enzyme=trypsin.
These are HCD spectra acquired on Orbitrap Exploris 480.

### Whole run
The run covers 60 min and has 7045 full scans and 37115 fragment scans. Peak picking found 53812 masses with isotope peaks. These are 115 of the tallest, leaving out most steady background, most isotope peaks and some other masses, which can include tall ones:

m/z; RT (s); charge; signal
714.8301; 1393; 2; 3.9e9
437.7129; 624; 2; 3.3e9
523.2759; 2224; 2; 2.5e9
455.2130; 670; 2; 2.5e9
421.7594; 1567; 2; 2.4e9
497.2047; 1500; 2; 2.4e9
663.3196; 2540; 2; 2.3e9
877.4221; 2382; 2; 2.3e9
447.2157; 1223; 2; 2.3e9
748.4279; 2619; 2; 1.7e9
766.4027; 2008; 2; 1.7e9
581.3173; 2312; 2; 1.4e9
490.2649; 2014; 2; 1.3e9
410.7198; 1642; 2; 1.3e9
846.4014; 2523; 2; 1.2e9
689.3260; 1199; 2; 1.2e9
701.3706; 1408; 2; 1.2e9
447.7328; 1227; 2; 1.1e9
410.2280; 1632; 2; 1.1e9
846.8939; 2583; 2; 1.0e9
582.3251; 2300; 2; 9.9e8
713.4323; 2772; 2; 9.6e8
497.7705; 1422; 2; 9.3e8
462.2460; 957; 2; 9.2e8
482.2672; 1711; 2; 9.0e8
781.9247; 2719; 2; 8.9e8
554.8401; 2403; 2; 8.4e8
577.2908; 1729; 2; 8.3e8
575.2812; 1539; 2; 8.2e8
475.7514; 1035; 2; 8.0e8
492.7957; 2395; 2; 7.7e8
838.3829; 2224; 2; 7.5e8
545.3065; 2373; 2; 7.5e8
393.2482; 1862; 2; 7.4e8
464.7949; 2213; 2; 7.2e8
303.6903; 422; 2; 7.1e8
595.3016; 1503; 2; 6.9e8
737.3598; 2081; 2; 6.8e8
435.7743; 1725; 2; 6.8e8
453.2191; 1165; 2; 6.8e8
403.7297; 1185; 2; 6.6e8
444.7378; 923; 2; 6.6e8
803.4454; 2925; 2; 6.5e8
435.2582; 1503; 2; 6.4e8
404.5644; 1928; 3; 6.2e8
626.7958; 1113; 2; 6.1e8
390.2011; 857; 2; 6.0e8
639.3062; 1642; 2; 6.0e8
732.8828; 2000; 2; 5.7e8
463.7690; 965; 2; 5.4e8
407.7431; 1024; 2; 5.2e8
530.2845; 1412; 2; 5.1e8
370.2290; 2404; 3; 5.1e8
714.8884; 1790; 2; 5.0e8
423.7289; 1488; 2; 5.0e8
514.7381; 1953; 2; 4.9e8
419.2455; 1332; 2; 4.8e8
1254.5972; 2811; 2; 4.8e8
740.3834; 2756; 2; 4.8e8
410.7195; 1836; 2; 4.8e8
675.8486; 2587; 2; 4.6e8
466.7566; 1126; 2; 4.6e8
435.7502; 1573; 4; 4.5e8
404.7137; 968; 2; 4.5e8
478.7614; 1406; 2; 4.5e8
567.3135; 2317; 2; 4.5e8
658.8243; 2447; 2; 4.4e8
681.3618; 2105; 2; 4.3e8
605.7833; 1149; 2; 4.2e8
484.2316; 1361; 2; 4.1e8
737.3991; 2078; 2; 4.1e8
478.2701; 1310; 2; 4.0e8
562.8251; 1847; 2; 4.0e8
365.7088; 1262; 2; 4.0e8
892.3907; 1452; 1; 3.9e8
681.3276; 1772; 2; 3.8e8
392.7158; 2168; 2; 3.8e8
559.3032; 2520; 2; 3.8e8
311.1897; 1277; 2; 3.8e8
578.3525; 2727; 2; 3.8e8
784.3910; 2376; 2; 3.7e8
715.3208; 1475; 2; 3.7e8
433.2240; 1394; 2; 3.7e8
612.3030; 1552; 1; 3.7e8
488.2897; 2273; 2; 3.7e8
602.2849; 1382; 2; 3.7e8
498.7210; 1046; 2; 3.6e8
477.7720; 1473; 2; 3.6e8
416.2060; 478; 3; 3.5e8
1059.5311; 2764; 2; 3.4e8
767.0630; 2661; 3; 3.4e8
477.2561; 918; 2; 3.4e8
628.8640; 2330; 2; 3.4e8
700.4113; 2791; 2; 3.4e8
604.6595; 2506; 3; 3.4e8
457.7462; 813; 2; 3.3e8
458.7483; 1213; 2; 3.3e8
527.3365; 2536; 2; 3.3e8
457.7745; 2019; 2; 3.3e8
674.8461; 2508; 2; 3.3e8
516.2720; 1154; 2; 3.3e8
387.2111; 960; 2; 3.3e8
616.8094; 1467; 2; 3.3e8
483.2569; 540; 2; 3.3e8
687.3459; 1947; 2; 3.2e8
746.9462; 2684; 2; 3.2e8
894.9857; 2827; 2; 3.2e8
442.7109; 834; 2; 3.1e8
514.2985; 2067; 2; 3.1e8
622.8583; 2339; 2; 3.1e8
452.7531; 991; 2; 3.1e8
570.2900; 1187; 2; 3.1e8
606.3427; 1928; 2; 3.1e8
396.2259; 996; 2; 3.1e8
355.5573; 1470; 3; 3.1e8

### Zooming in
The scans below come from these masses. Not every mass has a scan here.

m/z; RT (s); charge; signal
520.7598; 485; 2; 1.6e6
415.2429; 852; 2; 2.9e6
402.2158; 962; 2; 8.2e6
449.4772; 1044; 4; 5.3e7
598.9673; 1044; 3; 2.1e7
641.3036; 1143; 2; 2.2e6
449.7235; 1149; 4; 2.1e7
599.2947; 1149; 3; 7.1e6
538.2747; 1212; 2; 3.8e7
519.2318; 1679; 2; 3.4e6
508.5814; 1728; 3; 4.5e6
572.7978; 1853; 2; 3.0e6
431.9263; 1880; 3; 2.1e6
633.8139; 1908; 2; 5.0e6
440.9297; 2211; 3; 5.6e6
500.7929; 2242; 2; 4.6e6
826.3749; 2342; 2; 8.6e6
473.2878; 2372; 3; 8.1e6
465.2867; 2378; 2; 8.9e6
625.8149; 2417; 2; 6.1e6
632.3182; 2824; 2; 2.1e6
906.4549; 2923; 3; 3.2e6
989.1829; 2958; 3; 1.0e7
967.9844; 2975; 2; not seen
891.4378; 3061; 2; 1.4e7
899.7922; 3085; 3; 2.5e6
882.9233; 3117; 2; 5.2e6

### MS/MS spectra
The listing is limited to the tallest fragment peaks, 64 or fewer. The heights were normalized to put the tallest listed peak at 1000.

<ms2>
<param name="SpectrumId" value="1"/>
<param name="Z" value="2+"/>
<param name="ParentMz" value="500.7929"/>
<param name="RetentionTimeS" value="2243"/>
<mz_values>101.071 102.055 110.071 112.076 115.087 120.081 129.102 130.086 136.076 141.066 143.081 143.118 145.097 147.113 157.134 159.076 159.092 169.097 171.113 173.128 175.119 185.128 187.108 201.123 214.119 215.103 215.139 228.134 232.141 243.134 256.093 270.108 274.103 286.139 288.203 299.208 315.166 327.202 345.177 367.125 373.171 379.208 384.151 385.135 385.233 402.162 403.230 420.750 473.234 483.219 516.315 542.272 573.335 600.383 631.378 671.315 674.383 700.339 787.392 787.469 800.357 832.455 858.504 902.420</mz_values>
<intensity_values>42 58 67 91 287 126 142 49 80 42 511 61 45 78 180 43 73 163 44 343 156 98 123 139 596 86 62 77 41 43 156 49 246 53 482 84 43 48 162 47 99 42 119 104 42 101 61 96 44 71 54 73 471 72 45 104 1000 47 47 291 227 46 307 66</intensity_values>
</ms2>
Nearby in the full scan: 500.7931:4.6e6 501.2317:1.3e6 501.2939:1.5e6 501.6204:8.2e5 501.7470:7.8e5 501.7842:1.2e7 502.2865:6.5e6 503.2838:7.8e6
Top hit: AAALTGLDLR
Estimated probability: 99%
Annotation: 175.12 = y1, 288.20 = y2, 403.23 = y3, 516.32 = y4, 573.34 = y5, 674.38 = y6, 787.47 = y7, 858.50 = y8, 143.08 = b2, 214.12 = b3, 327.20 = b4, 385.23 = y7-H2O^2, 420.75 = y8-H2O^2, 115.09 = a2, 299.21 = a4, 141.07 = int. TG-H2O, 143.12 = int. GL-CO, 157.13 = int. AL-CO, 159.08 = int. TG, 171.11 = int. GL, 185.13 = int. AL, 215.14 = int. LT, 286.14 = int. GLD

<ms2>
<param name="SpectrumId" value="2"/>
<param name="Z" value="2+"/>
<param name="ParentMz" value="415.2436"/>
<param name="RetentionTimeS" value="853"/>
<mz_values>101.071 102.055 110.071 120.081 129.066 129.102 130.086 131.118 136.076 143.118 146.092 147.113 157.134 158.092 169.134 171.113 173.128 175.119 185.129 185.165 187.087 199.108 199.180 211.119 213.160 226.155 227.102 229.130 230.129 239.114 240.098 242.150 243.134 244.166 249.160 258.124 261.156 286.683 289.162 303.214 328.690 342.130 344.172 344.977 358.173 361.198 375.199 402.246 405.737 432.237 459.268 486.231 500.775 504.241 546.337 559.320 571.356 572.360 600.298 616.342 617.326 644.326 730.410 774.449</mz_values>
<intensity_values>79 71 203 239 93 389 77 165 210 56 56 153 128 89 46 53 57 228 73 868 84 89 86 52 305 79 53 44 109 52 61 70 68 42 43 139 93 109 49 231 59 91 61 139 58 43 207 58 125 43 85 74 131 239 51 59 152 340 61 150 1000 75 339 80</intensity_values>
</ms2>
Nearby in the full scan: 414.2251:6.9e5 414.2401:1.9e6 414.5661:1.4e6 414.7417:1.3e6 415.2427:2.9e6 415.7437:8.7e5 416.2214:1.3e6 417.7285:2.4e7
Top hit: VLLENNK
Estimated probability: 98%
Annotation: 147.11 = y1, 261.16 = y2, 375.20 = y3, 504.24 = y4, 617.33 = y5, 730.41 = y6, 213.16 = b2, 129.10 = y1-H2O, 130.09 = y1-NH3, 358.17 = y3-NH3, 486.23 = y4-H2O, 600.30 = y5-NH3, 185.17 = a2, 102.06 = Imm-E

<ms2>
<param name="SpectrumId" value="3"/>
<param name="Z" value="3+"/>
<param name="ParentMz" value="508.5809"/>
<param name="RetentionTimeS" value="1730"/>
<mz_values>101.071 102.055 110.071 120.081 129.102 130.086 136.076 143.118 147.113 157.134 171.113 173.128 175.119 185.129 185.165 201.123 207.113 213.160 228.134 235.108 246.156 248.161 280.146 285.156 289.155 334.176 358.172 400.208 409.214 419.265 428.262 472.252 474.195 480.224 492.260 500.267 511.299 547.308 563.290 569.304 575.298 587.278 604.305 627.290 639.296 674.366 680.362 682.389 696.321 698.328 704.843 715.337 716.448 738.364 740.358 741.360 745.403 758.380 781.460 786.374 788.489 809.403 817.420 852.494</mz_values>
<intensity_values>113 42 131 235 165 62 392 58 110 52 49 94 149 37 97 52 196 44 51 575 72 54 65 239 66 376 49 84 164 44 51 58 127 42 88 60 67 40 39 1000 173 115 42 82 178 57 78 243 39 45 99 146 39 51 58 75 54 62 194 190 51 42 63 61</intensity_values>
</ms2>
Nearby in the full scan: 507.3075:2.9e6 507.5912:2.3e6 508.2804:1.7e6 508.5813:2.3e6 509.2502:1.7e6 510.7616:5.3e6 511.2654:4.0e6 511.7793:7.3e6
Top hit: SRDDLQAVM[Oxidation]AM[Oxidation]VR
Estimated probability: 90%
Annotation: 175.12 = y1, 492.26 = y4, 639.30 = y5, 738.36 = y6, 809.40 = y7, 474.20 = b4, 587.28 = b5, 715.34 = b6, 358.17 = b6^2, 786.37 = b7, 428.26 = y4-CH4SO, 575.30 = y5-CH4SO, 674.37 = y6-CH4SO, 745.40 = y7-CH4SO, 758.38 = a7, 101.07 = Imm-Q

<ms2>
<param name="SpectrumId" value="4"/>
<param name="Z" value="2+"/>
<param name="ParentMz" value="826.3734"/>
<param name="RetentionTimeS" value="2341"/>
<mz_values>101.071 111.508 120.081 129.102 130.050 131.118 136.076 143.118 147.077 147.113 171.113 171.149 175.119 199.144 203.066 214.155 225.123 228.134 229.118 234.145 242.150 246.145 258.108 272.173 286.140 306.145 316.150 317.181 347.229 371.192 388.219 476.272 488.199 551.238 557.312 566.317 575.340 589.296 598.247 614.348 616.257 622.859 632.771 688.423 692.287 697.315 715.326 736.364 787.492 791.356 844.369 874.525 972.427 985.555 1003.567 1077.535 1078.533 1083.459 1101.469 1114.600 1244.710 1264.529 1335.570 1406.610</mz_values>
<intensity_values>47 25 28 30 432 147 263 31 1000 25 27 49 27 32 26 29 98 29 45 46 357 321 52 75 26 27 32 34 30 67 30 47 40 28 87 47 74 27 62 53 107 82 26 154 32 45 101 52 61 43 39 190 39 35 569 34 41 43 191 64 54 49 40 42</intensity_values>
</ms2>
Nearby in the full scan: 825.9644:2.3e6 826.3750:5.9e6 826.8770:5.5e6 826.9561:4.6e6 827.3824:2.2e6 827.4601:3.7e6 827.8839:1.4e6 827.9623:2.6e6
Top hit: SDLGDGAVEQEYAAVQ
Estimated probability: 99%
Annotation: 147.08 = y1, 246.15 = y2, 317.18 = y3, 388.22 = y4, 203.07 = b2, 316.15 = b3, 488.20 = b5, 616.26 = b7, 715.33 = b8, 844.37 = b9, 972.43 = b10, 1101.47 = b11, 1264.53 = b12, 1335.57 = b13, 1406.61 = b14, 130.05 = y1-NH3, 228.13 = y2-H2O, 229.12 = y2-NH3, 371.19 = y4-NH3, 791.36 = y7-NH3, 598.25 = b7-H2O, 697.32 = b8-H2O, 1083.46 = b11-H2O, 143.12 = int. LG-CO, 171.11 = int. LG, 242.15 = int. AAV, 258.11 = int. EQ, 286.14 = int. DLG, 306.15 = int. YAA, 101.07 = Imm-Q, 136.08 = Imm-Y

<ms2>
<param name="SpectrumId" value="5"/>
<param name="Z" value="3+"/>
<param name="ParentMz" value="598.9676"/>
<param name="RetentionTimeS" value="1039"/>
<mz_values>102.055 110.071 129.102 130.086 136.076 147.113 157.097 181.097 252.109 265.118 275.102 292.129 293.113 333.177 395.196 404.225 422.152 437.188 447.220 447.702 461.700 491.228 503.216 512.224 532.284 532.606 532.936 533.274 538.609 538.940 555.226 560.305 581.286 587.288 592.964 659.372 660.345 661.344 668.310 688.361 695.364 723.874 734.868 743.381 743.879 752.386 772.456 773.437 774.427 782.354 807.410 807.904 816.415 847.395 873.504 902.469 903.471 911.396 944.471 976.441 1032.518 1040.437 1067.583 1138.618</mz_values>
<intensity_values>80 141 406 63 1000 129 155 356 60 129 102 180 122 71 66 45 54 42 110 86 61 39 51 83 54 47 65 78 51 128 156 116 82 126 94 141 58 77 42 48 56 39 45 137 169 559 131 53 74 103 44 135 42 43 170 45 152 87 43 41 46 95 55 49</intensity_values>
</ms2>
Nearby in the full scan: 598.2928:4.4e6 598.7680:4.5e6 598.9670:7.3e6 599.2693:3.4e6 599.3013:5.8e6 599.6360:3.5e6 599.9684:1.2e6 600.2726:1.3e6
Top hit: YQGGHNAGHTLVINGEK
Estimated probability: 99%
Annotation: 147.11 = y1, 333.18 = y3, 447.22 = y4, 560.31 = y5, 659.37 = y6, 772.46 = y7, 873.50 = y8, 1067.58 = y10, 1138.62 = y11, 695.36 = y13^2, 723.87 = y14^2, 752.39 = y15^2, 816.42 = y16^2, 292.13 = b2, 461.70 = b9^2, 512.22 = b10^2, 129.10 = y1-H2O, 130.09 = y1-NH3, 743.38 = y15-H2O^2, 743.88 = y15-NH3^2, 807.41 = y16-H2O^2, 807.90 = y16-NH3^2, 275.10 = b2-NH3, 503.22 = b10-H2O^2, 592.96 = prec-H2O^3, 252.11 = int. HN, 102.06 = Imm-E, 110.07 = Imm-H, 136.08 = Imm-Y
Further peaks fit a co-eluting peptide: YEELQQTAGR [z=2] - 293.11 = b2, 404.23 = y4, 422.15 = b3, 532.28 = y5, 660.35 = y6, 902.47 = y8

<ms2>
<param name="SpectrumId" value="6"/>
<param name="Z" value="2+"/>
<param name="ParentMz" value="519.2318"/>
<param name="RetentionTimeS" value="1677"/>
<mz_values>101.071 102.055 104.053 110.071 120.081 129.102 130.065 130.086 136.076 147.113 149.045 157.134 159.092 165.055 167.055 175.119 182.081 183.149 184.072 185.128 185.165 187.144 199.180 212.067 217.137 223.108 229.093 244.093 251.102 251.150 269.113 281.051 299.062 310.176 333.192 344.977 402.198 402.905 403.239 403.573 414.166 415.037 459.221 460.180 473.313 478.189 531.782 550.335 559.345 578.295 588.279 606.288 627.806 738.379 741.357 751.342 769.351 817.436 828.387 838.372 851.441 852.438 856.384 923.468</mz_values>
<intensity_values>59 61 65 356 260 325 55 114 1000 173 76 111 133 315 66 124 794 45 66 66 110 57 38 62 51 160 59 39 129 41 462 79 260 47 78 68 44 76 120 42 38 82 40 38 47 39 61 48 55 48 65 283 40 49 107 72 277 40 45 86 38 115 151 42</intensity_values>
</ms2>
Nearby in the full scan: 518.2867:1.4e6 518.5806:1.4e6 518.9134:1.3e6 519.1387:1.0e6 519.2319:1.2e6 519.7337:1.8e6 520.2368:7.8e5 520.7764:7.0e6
Top hit: KSGEGFYSY
Estimated probability: 99%
Annotation: 182.08 = y1, 269.11 = y2, 402.20 = b4, 459.22 = b5, 606.29 = b6, 769.35 = b7, 856.38 = b8, 251.10 = y2-H2O, 414.17 = y3-H2O, 588.28 = b6-H2O, 751.34 = b7-H2O, 838.37 = b8-H2O, 578.30 = a6, 741.36 = a7, 828.39 = a8, 244.09 = int. GEG, 102.06 = Imm-E, 120.08 = Imm-F, 136.08 = Imm-Y

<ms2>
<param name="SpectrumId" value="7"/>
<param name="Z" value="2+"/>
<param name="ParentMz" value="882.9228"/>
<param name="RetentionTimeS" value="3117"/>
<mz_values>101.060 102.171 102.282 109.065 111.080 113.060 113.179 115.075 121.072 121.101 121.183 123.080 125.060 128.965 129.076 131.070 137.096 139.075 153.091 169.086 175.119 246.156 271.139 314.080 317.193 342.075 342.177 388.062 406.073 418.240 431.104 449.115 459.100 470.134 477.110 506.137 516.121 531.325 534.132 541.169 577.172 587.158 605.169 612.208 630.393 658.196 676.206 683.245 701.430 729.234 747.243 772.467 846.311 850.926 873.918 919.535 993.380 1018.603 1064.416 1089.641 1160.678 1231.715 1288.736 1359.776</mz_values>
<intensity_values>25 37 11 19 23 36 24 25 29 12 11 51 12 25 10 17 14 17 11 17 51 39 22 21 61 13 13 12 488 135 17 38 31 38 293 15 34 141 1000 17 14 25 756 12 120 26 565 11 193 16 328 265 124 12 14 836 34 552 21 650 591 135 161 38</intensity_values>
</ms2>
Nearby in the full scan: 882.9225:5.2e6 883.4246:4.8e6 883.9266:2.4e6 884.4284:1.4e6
Top hit: C[Pyro-carbamidomethyl]DM[Oxidation]AGAAAVFAAVITAAR
Estimated probability: 75%
Annotation: 175.12 = y1, 246.16 = y2, 317.19 = y3, 418.24 = y4, 531.33 = y5, 630.39 = y6, 701.43 = y7, 772.47 = y8, 919.54 = y9, 1018.60 = y10, 1089.64 = y11, 1160.68 = y12, 1231.72 = y13, 1288.74 = y14, 1359.78 = y15, 406.07 = b3, 477.11 = b4, 534.13 = b5, 605.17 = b6, 676.21 = b7, 747.24 = b8, 846.31 = b9, 993.38 = b10, 1064.42 = b11, 342.08 = b3-CH4SO, 388.06 = b3-H2O, 459.10 = b4-H2O, 470.13 = b5-CH4SO, 516.12 = b5-H2O, 541.17 = b6-CH4SO, 587.16 = b6-H2O, 612.21 = b7-CH4SO, 658.20 = b7-H2O, 683.25 = b8-CH4SO, 729.23 = b8-H2O, 449.12 = a4, 506.14 = a5, 577.17 = a6, 850.93 = prec-CH4SO^2, 873.92 = prec-H2O^2, 271.14 = int. AGAA

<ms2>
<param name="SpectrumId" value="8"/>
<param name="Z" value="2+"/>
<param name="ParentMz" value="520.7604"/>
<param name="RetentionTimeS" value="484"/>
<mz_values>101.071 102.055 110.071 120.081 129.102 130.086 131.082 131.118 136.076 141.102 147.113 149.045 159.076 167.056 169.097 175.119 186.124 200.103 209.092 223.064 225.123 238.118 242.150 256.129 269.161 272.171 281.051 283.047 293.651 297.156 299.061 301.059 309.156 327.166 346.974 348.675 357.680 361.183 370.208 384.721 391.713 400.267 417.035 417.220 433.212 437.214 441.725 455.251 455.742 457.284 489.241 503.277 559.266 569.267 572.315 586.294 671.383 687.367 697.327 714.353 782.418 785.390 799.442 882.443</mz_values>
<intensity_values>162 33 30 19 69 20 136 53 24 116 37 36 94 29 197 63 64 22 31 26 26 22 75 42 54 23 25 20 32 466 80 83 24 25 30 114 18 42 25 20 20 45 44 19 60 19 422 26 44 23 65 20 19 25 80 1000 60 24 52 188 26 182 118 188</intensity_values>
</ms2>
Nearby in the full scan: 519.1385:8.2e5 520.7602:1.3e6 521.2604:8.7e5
Top hit: SAPAQPGAGER
Estimated probability: 99%
Annotation: 175.12 = y1, 361.18 = y3, 489.24 = y5, 586.29 = y6, 293.65 = y6^2, 714.35 = y7, 357.68 = y7^2, 785.39 = y8, 882.44 = y9, 441.73 = y9^2, 159.08 = b2, 256.13 = b3, 327.17 = b4, 569.27 = y6-NH3, 697.33 = y7-NH3, 348.68 = y7-H2O^2, 433.21 = y9-NH3^2, 238.12 = b3-H2O, 309.16 = b4-H2O, 437.21 = b5-H2O, 131.08 = a2, 141.10 = int. AP-CO, 169.10 = int. AP, 200.10 = int. AQ, 297.16 = int. PAQ, 101.07 = Imm-Q, 102.06 = Imm-E

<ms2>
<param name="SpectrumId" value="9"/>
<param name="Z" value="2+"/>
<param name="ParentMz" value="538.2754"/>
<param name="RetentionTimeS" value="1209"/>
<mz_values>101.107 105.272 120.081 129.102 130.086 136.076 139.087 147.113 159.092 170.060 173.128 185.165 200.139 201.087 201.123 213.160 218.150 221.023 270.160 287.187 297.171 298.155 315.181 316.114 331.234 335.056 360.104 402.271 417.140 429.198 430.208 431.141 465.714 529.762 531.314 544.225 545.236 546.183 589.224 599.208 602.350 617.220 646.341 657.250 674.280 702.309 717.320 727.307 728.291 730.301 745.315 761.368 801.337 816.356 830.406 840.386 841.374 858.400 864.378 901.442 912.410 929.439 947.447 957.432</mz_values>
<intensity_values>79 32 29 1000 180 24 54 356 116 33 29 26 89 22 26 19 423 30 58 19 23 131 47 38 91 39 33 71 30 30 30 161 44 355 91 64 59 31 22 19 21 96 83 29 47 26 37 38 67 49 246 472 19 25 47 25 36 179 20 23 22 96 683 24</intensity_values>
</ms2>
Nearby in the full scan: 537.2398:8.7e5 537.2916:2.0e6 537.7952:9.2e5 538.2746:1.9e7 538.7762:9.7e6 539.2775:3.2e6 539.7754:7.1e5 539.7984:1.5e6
Top hit: KWDDEAIAK
Estimated probability: 99%
Annotation: 147.11 = y1, 218.15 = y2, 331.23 = y3, 402.27 = y4, 531.31 = y5, 646.34 = y6, 761.37 = y7, 947.45 = y8, 315.18 = b2, 430.21 = b3, 545.24 = b4, 674.28 = b5, 745.32 = b6, 858.40 = b7, 929.44 = b8, 129.10 = y1-H2O, 130.09 = y1-NH3, 200.14 = y2-H2O, 201.12 = y2-NH3, 465.71 = y8-NH3^2, 297.17 = b2-H2O, 298.16 = b2-NH3, 657.25 = b5-NH3, 727.31 = b6-H2O, 728.29 = b6-NH3, 840.39 = b7-H2O, 841.37 = b7-NH3, 912.41 = b8-NH3, 101.11 = a1, 287.19 = a2, 717.32 = a6, 830.41 = a7, 901.44 = a8, 529.76 = prec-NH3^2, 201.09 = int. EA, 316.11 = int. DEA, 360.10 = int. DDE, 417.14 = int. WDD, 429.20 = int. DEAI, 431.14 = int. DDEA, 546.18 = int. WDDE, 159.09 = Imm-W

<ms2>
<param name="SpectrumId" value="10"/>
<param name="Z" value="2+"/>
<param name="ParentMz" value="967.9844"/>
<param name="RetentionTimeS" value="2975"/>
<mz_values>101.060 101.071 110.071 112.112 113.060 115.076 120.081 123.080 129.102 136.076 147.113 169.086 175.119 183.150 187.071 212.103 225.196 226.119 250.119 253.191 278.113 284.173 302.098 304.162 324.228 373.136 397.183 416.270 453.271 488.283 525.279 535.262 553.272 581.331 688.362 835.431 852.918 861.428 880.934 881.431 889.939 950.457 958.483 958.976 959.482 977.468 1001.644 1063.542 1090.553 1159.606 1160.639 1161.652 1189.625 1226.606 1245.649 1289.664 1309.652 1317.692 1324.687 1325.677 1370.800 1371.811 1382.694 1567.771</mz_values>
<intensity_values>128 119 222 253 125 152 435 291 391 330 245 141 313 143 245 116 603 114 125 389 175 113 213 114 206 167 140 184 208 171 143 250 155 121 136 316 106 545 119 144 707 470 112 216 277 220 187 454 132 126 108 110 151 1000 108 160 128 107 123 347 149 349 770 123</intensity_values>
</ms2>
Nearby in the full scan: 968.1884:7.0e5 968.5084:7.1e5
Top hit: GVGPGGQGVYLDFAEAIER
Estimated probability: 99%
Annotation: 175.12 = y1, 304.16 = y2, 488.28 = y4, 688.36 = y6, 835.43 = y7, 950.46 = y8, 1063.54 = y9, 1226.61 = y10, 1325.68 = y11, 1382.69 = y12, 1567.77 = y14, 861.43 = y16^2, 889.94 = y17^2, 553.27 = b7, 852.92 = y16-NH3^2, 880.93 = y17-H2O^2, 881.43 = y17-NH3^2, 535.26 = b7-H2O, 129.10 = a2, 525.28 = a7, 958.98 = prec-H2O^2, 212.10 = int. GPG, 397.18 = int. PGGQG, 101.07 = Imm-Q, 120.08 = Imm-F, 136.08 = Imm-Y, 959.48 = prec-H2O^2 M+1

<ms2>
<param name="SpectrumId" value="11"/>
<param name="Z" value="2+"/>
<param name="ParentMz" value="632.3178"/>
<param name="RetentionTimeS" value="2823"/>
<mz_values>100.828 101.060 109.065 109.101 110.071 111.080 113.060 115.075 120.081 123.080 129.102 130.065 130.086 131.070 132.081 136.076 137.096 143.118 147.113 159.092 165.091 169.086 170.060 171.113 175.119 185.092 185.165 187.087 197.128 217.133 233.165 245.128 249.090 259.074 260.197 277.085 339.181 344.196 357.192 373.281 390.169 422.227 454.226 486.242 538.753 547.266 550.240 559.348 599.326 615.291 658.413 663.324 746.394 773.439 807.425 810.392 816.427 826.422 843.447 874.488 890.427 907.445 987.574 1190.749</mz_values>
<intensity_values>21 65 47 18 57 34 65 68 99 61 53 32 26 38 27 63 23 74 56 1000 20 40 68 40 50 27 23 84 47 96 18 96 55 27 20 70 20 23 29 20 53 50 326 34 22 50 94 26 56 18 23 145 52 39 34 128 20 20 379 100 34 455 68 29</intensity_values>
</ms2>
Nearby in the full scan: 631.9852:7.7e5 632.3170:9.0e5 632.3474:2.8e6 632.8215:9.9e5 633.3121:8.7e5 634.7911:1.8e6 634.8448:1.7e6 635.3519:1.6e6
Top hit: GLWPFINM[Oxidation]NR
Estimated probability: 99%
Annotation: 175.12 = y1, 550.24 = y4, 663.32 = y5, 810.39 = y6, 907.45 = y7, 454.23 = y7^2, 547.27 = y8^2, 171.11 = b2, 357.19 = b3, 486.24 = y4-CH4SO, 599.33 = y5-CH4SO, 746.39 = y6-CH4SO, 843.45 = y7-CH4SO, 890.43 = y7-NH3, 422.23 = y7-CH4SO^2, 538.75 = y8-NH3^2, 339.18 = b3-H2O, 143.12 = a2, 217.13 = int. PF-CO, 245.13 = int. PF, 120.08 = Imm-F, 159.09 = Imm-W

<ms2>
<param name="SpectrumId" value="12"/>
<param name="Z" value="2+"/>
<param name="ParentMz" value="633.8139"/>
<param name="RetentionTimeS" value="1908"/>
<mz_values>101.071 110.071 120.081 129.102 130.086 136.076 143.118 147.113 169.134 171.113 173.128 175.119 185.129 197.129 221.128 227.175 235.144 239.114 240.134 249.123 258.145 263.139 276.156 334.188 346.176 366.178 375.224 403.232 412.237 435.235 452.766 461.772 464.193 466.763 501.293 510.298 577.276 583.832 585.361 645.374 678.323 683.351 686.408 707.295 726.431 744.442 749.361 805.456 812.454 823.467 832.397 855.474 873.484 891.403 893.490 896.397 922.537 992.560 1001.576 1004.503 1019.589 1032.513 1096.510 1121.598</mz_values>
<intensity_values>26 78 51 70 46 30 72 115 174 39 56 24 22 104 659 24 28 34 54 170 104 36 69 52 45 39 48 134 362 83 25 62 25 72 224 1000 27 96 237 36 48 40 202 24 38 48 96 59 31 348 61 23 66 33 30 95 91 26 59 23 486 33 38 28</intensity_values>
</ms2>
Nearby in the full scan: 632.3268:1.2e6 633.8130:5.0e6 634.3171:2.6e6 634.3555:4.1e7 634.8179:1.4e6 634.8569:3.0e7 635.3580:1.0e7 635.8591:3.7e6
Top hit: AVSIM[Oxidation]ATIC[Carbamidomethyl]ER
Estimated probability: 90%
Annotation: 175.12 = y1, 464.19 = y3, 577.28 = y4, 678.32 = y5, 749.36 = y6, 896.40 = y7, 1096.51 = y9, 171.11 = b2, 258.15 = b3, 366.18 = y6-H2O^2, 832.40 = y7-CH4SO, 1032.51 = y9-CH4SO, 240.13 = b3-H2O, 143.12 = a2

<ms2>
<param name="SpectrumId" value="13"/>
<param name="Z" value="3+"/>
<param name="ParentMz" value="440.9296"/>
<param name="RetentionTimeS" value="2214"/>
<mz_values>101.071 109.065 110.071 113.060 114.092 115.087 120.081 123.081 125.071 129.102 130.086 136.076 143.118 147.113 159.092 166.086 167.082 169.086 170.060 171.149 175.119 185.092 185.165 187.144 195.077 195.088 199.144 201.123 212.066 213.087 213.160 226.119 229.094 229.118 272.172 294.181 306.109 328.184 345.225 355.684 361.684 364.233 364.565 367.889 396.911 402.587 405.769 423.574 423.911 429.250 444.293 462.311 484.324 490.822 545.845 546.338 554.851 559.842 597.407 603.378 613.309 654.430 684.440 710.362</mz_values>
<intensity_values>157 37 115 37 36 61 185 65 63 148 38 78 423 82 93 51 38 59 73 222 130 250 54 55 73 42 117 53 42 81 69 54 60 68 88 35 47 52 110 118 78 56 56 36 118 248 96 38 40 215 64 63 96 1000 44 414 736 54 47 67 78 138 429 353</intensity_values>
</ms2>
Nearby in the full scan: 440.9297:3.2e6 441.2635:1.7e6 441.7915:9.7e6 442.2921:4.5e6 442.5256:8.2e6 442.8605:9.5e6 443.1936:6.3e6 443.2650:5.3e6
Top hit: DPQGIRPLVLGR
Estimated probability: 99%
Annotation: 175.12 = y1, 345.23 = y3, 444.29 = y4, 654.43 = y6, 405.77 = y7^2, 462.31 = y8^2, 490.82 = y9^2, 554.85 = y10^2, 603.38 = y11^2, 402.59 = y11^3, 213.09 = b2, 546.34 = y10-NH3^2, 195.08 = b2-H2O, 185.09 = a2, 101.07 = Imm-Q

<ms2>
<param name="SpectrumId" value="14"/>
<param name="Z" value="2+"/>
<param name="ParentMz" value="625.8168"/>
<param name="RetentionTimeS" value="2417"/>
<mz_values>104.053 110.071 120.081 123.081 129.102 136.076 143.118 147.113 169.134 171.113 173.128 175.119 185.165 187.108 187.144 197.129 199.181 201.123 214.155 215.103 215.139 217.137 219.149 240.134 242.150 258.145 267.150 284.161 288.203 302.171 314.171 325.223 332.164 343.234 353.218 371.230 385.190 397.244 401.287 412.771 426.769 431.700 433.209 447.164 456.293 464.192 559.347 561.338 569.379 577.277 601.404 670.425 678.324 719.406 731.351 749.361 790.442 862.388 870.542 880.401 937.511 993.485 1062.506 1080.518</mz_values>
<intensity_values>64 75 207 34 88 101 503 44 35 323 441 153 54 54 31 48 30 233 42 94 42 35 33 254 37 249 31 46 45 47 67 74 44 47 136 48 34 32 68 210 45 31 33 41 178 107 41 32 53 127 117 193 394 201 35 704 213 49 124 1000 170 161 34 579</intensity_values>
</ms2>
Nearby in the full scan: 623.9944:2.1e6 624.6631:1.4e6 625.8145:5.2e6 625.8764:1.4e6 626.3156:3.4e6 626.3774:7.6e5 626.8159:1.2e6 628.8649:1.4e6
Compared with scan 12, this peptide measures about 15.99 Da lighter. Shared peaks include that scan's b2, b3, y1, y3, y4, y5 and y6. Moved by the same mass: that scan's y7 to 880.40, y9 to 1080.52.
Top hit: AVSIMATIC[Carbamidomethyl]ER
Estimated probability: 99%
Annotation: 175.12 = y1, 464.19 = y3, 577.28 = y4, 678.32 = y5, 749.36 = y6, 880.40 = y7, 993.49 = y8, 1080.52 = y9, 171.11 = b2, 258.15 = b3, 371.23 = b4, 447.16 = y3-NH3, 731.35 = y6-H2O, 862.39 = y7-H2O, 431.70 = y7-H2O^2, 1062.51 = y9-H2O, 240.13 = b3-H2O, 353.22 = b4-H2O, 143.12 = a2, 343.23 = a4, 173.13 = int. SI-CO, 187.11 = int. VS, 187.14 = int. TI-CO, 197.13 = int. TI-H2O, 201.12 = int. SI, 215.14 = int. TI, 332.16 = int. SIM, 104.05 = Imm-M

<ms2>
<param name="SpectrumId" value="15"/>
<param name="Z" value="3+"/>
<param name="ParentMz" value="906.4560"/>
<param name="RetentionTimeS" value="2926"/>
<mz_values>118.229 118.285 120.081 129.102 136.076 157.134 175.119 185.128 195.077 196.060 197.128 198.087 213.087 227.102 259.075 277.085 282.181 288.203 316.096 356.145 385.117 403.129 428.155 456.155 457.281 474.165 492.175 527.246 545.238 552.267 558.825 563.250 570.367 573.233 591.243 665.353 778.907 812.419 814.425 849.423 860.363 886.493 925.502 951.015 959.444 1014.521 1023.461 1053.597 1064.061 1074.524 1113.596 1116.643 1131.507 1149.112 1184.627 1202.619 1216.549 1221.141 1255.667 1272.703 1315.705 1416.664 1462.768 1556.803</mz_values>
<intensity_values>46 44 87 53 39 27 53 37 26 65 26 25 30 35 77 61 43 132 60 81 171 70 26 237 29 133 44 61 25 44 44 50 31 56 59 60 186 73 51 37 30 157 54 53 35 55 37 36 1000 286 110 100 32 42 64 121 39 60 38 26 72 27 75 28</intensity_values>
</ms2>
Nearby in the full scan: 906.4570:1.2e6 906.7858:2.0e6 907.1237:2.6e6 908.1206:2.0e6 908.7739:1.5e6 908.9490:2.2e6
Top hit: EM[Oxidation]GSAVPEEPVLFIKPETALC[Carbamidomethyl]DLR
Estimated probability: 99%
Annotation: 175.12 = y1, 288.20 = y2, 1074.52 = y9, 1202.62 = y10, 1315.71 = y11, 1462.77 = y12, 886.49 = y15^2, 951.02 = y16^2, 1064.06 = y18^2, 1113.60 = y19^2, 1149.11 = y20^2, 1221.14 = y22^2, 814.43 = y22^3, 277.09 = b2, 492.18 = b5, 591.24 = b6, 213.09 = b2-CH4SO, 259.08 = b2-H2O, 316.10 = b3-H2O, 403.13 = b4-H2O, 474.17 = b5-H2O, 527.25 = b6-CH4SO, 573.23 = b6-H2O, 563.25 = a6, 157.13 = int. AL-CO, 185.13 = int. AL, 197.13 = int. VP, 227.10 = int. PE, 356.15 = int. PEE, 457.28 = int. PVLF, 552.27 = int. PEEPV, 570.37 = int. PVLFI, 665.35 = int. PEEPVL, 120.08 = Imm-F

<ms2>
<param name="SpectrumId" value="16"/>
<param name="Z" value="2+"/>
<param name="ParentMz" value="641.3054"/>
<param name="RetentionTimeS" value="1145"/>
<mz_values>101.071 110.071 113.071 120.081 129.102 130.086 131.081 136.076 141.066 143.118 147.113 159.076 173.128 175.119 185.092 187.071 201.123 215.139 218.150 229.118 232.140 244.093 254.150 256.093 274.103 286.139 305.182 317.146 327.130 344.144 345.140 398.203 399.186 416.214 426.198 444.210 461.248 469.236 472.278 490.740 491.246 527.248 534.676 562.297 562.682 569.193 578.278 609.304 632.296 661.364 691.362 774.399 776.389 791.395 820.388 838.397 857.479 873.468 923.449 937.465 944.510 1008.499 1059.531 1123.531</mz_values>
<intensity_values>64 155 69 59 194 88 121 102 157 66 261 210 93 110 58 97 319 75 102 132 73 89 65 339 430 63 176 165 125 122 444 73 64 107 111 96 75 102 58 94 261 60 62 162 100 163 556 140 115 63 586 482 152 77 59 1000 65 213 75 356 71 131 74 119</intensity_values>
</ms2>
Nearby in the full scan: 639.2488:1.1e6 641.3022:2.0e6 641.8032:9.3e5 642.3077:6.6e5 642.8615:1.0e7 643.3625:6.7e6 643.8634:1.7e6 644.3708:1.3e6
Top hit: GTDAVM[Oxidation]LSGESAK
Estimated probability: 99%
Annotation: 147.11 = y1, 218.15 = y2, 305.18 = y3, 491.25 = y5, 578.28 = y6, 691.36 = y7, 838.40 = y8, 937.47 = y9, 469.24 = y9^2, 1008.50 = y10, 1123.53 = y11, 159.08 = b2, 274.10 = b3, 345.14 = b4, 444.21 = b5, 129.10 = y1-H2O, 130.09 = y1-NH3, 201.12 = y2-NH3, 416.21 = y4-H2O, 774.40 = y8-CH4SO, 820.39 = y8-H2O, 873.47 = y9-CH4SO, 944.51 = y10-CH4SO, 1059.53 = y11-CH4SO, 141.07 = b2-H2O, 256.09 = b3-H2O, 327.13 = b4-H2O, 426.20 = b5-H2O, 527.25 = b6-CH4SO, 131.08 = a2, 317.15 = a4, 609.30 = prec-CH4SO^2, 632.30 = prec-H2O^2, 187.07 = int. DA, 286.14 = int. DAV

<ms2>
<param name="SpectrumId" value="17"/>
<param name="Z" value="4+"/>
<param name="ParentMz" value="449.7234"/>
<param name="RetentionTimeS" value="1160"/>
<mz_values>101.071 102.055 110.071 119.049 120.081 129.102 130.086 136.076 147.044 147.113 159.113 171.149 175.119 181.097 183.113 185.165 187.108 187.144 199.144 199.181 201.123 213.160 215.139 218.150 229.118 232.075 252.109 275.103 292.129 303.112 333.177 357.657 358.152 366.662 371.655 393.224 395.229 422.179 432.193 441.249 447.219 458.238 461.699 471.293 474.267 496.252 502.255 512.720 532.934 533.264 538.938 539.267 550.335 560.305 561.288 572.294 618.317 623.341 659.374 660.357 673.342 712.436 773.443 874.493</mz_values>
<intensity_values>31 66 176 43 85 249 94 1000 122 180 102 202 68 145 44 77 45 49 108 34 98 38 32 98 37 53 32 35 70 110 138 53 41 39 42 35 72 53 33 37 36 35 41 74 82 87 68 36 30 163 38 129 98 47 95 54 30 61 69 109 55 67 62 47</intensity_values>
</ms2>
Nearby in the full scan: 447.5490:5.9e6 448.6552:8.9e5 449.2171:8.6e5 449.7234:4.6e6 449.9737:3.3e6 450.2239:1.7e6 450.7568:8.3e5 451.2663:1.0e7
Compared with scan 5, this peptide measures about 0.98 Da heavier. The peaks in common include that scan's b2, b9^2, y1 and y3. Shifted by that mass: that scan's y5 to 561.29, y6 to 660.36, y7 to 773.44, y8 to 874.49.
Top hit: YQGGHNAGHTLVIN[Deamidated]GEK
Estimated probability: 85%
Annotation: 147.11 = y1, 333.18 = y3, 561.29 = y5, 660.36 = y6, 773.44 = y7, 874.49 = y8, 502.26 = y15^3, 292.13 = b2, 461.70 = b9^2, 129.10 = y1-H2O, 130.09 = y1-NH3, 618.32 = y12-H2O^2, 275.10 = b2-NH3, 252.11 = int. GGH, 101.07 = Imm-Q, 102.06 = Imm-E, 110.07 = Imm-H, 136.08 = Imm-Y

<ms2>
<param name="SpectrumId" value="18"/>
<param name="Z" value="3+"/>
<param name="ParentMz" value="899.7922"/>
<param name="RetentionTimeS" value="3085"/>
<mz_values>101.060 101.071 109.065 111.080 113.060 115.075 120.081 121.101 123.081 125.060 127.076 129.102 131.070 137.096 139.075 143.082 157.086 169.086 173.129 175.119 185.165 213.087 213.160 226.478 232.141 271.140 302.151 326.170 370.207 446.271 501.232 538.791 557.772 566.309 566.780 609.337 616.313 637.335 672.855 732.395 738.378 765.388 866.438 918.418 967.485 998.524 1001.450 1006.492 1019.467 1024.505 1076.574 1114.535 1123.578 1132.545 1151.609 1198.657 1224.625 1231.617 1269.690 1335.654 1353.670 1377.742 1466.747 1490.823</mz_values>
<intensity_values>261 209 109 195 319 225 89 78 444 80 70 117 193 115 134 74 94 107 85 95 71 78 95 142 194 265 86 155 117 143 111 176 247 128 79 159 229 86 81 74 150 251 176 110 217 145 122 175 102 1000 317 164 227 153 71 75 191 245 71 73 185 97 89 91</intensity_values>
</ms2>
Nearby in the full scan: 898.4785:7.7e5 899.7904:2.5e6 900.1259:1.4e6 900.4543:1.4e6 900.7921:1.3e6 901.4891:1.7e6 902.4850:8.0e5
Top hit: AAQVGC[Carbamidomethyl]M[Oxidation]LATLVIETVGTQEYTLGR
Estimated probability: 99%
Annotation: 175.12 = y1, 232.14 = y2, 446.27 = y4, 609.34 = y5, 738.38 = y6, 866.44 = y7, 967.49 = y8, 1024.51 = y9, 1123.58 = y10, 1224.63 = y11, 1353.67 = y12, 1466.75 = y13, 143.08 = b2, 271.14 = b3, 370.21 = b4, 918.42 = b9, 1019.47 = b10, 1132.55 = b11, 1231.62 = b12, 1006.49 = y9-H2O, 1335.65 = y12-H2O, 1001.45 = b10-H2O, 1114.54 = b11-H2O, 185.17 = int. LV-CO, 213.16 = int. LV, 101.07 = Imm-Q

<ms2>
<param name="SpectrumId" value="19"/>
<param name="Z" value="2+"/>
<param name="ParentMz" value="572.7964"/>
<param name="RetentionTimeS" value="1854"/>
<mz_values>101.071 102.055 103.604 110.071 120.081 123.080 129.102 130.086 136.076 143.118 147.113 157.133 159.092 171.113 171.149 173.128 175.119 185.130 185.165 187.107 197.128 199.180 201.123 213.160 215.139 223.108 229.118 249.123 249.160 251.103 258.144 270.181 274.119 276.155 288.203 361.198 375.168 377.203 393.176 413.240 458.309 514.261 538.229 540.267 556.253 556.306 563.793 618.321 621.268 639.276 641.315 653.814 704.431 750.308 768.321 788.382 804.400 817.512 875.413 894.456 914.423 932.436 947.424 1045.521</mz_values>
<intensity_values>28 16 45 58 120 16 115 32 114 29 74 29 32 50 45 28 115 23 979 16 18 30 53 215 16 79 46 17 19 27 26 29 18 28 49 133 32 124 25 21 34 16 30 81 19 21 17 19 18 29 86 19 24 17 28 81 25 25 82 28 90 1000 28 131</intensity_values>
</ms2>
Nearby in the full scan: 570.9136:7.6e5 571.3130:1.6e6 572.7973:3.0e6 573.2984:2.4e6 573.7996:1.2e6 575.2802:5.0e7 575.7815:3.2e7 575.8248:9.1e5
Top hit: VIGSFTYTEK
Estimated probability: 99%
Annotation: 147.11 = y1, 276.16 = y2, 377.20 = y3, 540.27 = y4, 641.32 = y5, 788.38 = y6, 875.41 = y7, 932.44 = y8, 1045.52 = y9, 213.16 = b2, 270.18 = b3, 129.10 = y1-H2O, 130.09 = y1-NH3, 258.14 = y2-H2O, 914.42 = y8-H2O, 514.26 = y9-H2O^2, 185.17 = a2, 563.79 = prec-H2O^2, 143.12 = int. IG-CO, 171.11 = int. IG, 249.12 = int. FT, 393.18 = int. GSFT, 102.06 = Imm-E, 120.08 = Imm-F, 136.08 = Imm-Y

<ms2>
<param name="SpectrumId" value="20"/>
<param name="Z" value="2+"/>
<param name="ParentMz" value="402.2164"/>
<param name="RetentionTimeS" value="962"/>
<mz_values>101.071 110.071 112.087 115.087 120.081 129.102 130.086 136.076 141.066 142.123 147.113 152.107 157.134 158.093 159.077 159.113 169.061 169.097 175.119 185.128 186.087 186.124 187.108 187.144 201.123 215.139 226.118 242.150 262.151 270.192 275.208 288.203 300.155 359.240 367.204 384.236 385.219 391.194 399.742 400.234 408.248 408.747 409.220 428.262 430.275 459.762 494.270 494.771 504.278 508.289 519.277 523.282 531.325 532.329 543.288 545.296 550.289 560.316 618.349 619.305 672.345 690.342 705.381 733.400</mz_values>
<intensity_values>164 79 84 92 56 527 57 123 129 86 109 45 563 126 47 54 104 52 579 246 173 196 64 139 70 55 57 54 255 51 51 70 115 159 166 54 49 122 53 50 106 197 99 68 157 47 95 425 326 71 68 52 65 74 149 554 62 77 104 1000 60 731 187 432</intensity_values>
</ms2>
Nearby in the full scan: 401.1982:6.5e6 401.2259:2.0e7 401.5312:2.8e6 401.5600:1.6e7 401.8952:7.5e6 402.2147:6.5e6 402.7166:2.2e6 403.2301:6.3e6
Top hit: LADLESR
Estimated probability: 90%
Annotation: 175.12 = y1, 262.15 = y2, 391.19 = y3, 504.28 = y4, 619.31 = y5, 690.34 = y6, 185.13 = b2, 300.16 = b3, 158.09 = y1-NH3, 157.13 = a2, 112.09 = Imm-R-NH3
Further peaks fit a co-eluting peptide: RLTGDQTAALR [z=3] - 270.19 = b2, 288.20 = y2, 359.24 = y3, 428.26 = b4, 430.28 = y4, 531.33 = y5, 543.29 = b5

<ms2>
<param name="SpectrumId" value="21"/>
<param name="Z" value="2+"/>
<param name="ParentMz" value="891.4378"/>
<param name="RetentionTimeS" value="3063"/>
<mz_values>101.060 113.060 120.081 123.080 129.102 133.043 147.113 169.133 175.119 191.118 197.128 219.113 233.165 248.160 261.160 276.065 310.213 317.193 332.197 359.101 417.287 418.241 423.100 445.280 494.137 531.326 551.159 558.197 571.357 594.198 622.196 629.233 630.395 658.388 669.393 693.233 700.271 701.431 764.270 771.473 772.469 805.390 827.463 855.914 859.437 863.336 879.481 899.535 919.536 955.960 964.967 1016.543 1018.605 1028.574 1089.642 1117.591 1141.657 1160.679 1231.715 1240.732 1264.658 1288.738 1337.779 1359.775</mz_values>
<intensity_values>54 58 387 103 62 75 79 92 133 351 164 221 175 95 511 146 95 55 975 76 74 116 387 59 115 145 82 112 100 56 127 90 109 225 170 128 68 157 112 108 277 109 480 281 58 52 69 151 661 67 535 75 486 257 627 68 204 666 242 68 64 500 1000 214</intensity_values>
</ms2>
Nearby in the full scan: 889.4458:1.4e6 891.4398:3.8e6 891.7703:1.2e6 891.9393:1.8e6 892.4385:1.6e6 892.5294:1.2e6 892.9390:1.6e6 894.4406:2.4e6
Top hit: C[Carbamidomethyl]DM[Oxidation]AGAAAVFAAVITAAR
Estimated probability: 99%
Annotation: 175.12 = y1, 317.19 = y3, 418.24 = y4, 531.33 = y5, 630.40 = y6, 701.43 = y7, 772.47 = y8, 919.54 = y9, 1018.61 = y10, 1089.64 = y11, 1160.68 = y12, 1231.72 = y13, 1288.74 = y14, 1359.78 = y15, 276.07 = b2, 423.10 = b3, 494.14 = b4, 551.16 = b5, 622.20 = b6, 693.23 = b7, 764.27 = b8, 863.34 = b9, 359.10 = b3-CH4SO, 558.20 = b6-CH4SO, 629.23 = b7-CH4SO, 700.27 = b8-CH4SO, 133.04 = a1, 594.20 = a6, 859.44 = prec-CH4SO^2, 191.12 = int. FA-CO, 219.11 = int. FA, 120.08 = Imm-F

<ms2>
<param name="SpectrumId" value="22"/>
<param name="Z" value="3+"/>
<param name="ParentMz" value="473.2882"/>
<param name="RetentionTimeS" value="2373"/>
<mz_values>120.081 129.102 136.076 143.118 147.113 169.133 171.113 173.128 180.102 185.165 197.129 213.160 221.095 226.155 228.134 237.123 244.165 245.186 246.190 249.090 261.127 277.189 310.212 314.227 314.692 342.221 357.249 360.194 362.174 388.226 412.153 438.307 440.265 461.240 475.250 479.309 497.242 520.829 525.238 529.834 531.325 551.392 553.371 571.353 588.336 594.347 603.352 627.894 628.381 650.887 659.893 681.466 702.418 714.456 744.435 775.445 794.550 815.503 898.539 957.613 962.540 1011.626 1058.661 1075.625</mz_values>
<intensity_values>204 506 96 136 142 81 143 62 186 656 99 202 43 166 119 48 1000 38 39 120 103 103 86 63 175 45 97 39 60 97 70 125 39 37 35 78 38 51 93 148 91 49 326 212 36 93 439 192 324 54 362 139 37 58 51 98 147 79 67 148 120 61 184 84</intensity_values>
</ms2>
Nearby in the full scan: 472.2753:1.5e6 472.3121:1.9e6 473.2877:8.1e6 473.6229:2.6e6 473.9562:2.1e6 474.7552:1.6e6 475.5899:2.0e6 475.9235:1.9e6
Top hit: VLM[Oxidation]TYLKPVLPK
Estimated probability: 99%
Annotation: 147.11 = y1, 244.17 = y2, 357.25 = y3, 553.37 = y5, 277.19 = y5^2, 681.47 = y6, 794.55 = y7, 957.61 = y8, 479.31 = y8^2, 1058.66 = y9, 529.83 = y9^2, 603.35 = y10^2, 659.89 = y11^2, 440.27 = y11^3, 213.16 = b2, 360.19 = b3, 461.24 = b4, 962.54 = b8, 129.10 = y1-H2O, 226.16 = y2-H2O, 438.31 = y4-H2O, 520.83 = y9-H2O^2, 571.35 = y10-CH4SO^2, 594.35 = y10-H2O^2, 627.89 = y11-CH4SO^2, 650.89 = y11-H2O^2, 898.54 = b8-CH4SO, 185.17 = a2, 169.13 = int. PV-CO, 197.13 = int. PV, 221.10 = int. M[Oxidation]T-CO, 249.09 = int. M[Oxidation]T, 261.13 = int. LM[Oxidation], 310.21 = int. PVL, 362.17 = int. LM[Oxidation]T, 412.15 = int. M[Oxidation]TY, 525.24 = int. LM[Oxidation]TY, 136.08 = Imm-Y

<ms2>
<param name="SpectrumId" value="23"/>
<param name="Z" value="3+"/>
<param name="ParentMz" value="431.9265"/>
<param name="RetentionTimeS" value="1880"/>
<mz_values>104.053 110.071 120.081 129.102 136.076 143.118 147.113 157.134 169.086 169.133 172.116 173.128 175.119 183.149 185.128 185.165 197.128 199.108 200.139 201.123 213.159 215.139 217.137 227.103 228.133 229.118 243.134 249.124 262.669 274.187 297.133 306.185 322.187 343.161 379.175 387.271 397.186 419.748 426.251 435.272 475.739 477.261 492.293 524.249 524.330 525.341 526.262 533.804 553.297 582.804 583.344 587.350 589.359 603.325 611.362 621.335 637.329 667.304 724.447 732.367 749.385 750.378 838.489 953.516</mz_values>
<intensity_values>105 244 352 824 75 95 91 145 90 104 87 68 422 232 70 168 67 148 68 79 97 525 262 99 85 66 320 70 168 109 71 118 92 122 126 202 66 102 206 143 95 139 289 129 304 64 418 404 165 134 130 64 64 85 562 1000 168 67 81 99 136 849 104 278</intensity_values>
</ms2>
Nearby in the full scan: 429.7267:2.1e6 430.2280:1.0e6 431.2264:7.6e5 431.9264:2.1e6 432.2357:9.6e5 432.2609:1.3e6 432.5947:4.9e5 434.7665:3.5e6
Top hit: KVLDNISHIVR
Estimated probability: 99%
Annotation: 175.12 = y1, 274.19 = y2, 387.27 = y3, 524.33 = y4, 262.67 = y4^2, 611.36 = y5, 306.19 = y5^2, 724.45 = y6, 838.49 = y7, 419.75 = y7^2, 953.52 = y8, 477.26 = y8^2, 533.80 = y9^2, 553.30 = b5-NH3, 426.25 = prec-NH3^3, 343.16 = int. LDN, 110.07 = Imm-H

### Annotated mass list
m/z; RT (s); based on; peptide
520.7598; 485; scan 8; SAPAQPGAGER
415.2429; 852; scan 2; VLLENNK
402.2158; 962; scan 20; LADLESR
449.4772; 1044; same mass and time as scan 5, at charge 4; YQGGHNAGHTLVINGEK
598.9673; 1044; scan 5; YQGGHNAGHTLVINGEK
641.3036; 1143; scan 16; GTDAVM[Oxidation]LSGESAK
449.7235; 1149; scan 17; YQGGHNAGHTLVIN[Deamidated]GEK
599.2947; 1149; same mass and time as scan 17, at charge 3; YQGGHNAGHTLVIN[Deamidated]GEK
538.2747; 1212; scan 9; KWDDEAIAK
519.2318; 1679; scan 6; KSGEGFYSY
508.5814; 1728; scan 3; SRDDLQAVM[Oxidation]AM[Oxidation]VR
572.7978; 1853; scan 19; VIGSFTYTEK
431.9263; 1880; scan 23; KVLDNISHIVR
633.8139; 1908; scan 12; AVSIM[Oxidation]ATIC[Carbamidomethyl]ER
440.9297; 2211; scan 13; DPQGIRPLVLGR
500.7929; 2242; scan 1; AAALTGLDLR
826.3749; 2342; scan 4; SDLGDGAVEQEYAAVQ
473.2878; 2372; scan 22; VLM[Oxidation]TYLKPVLPK
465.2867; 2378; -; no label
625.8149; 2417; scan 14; AVSIMATIC[Carbamidomethyl]ER
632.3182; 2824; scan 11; GLWPFINM[Oxidation]NR
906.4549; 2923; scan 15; EM[Oxidation]GSAVPEEPVLFIKPETALC[Carbamidomethyl]DLR
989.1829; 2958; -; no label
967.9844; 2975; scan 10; GVGPGGQGVYLDFAEAIER
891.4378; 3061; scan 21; C[Carbamidomethyl]DM[Oxidation]AGAAAVFAAVITAAR
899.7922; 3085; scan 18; AAQVGC[Carbamidomethyl]M[Oxidation]LATLVIETVGTQEYTLGR
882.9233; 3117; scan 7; C[Pyro-carbamidomethyl]DM[Oxidation]AGAAAVFAAVITAAR (uncertain)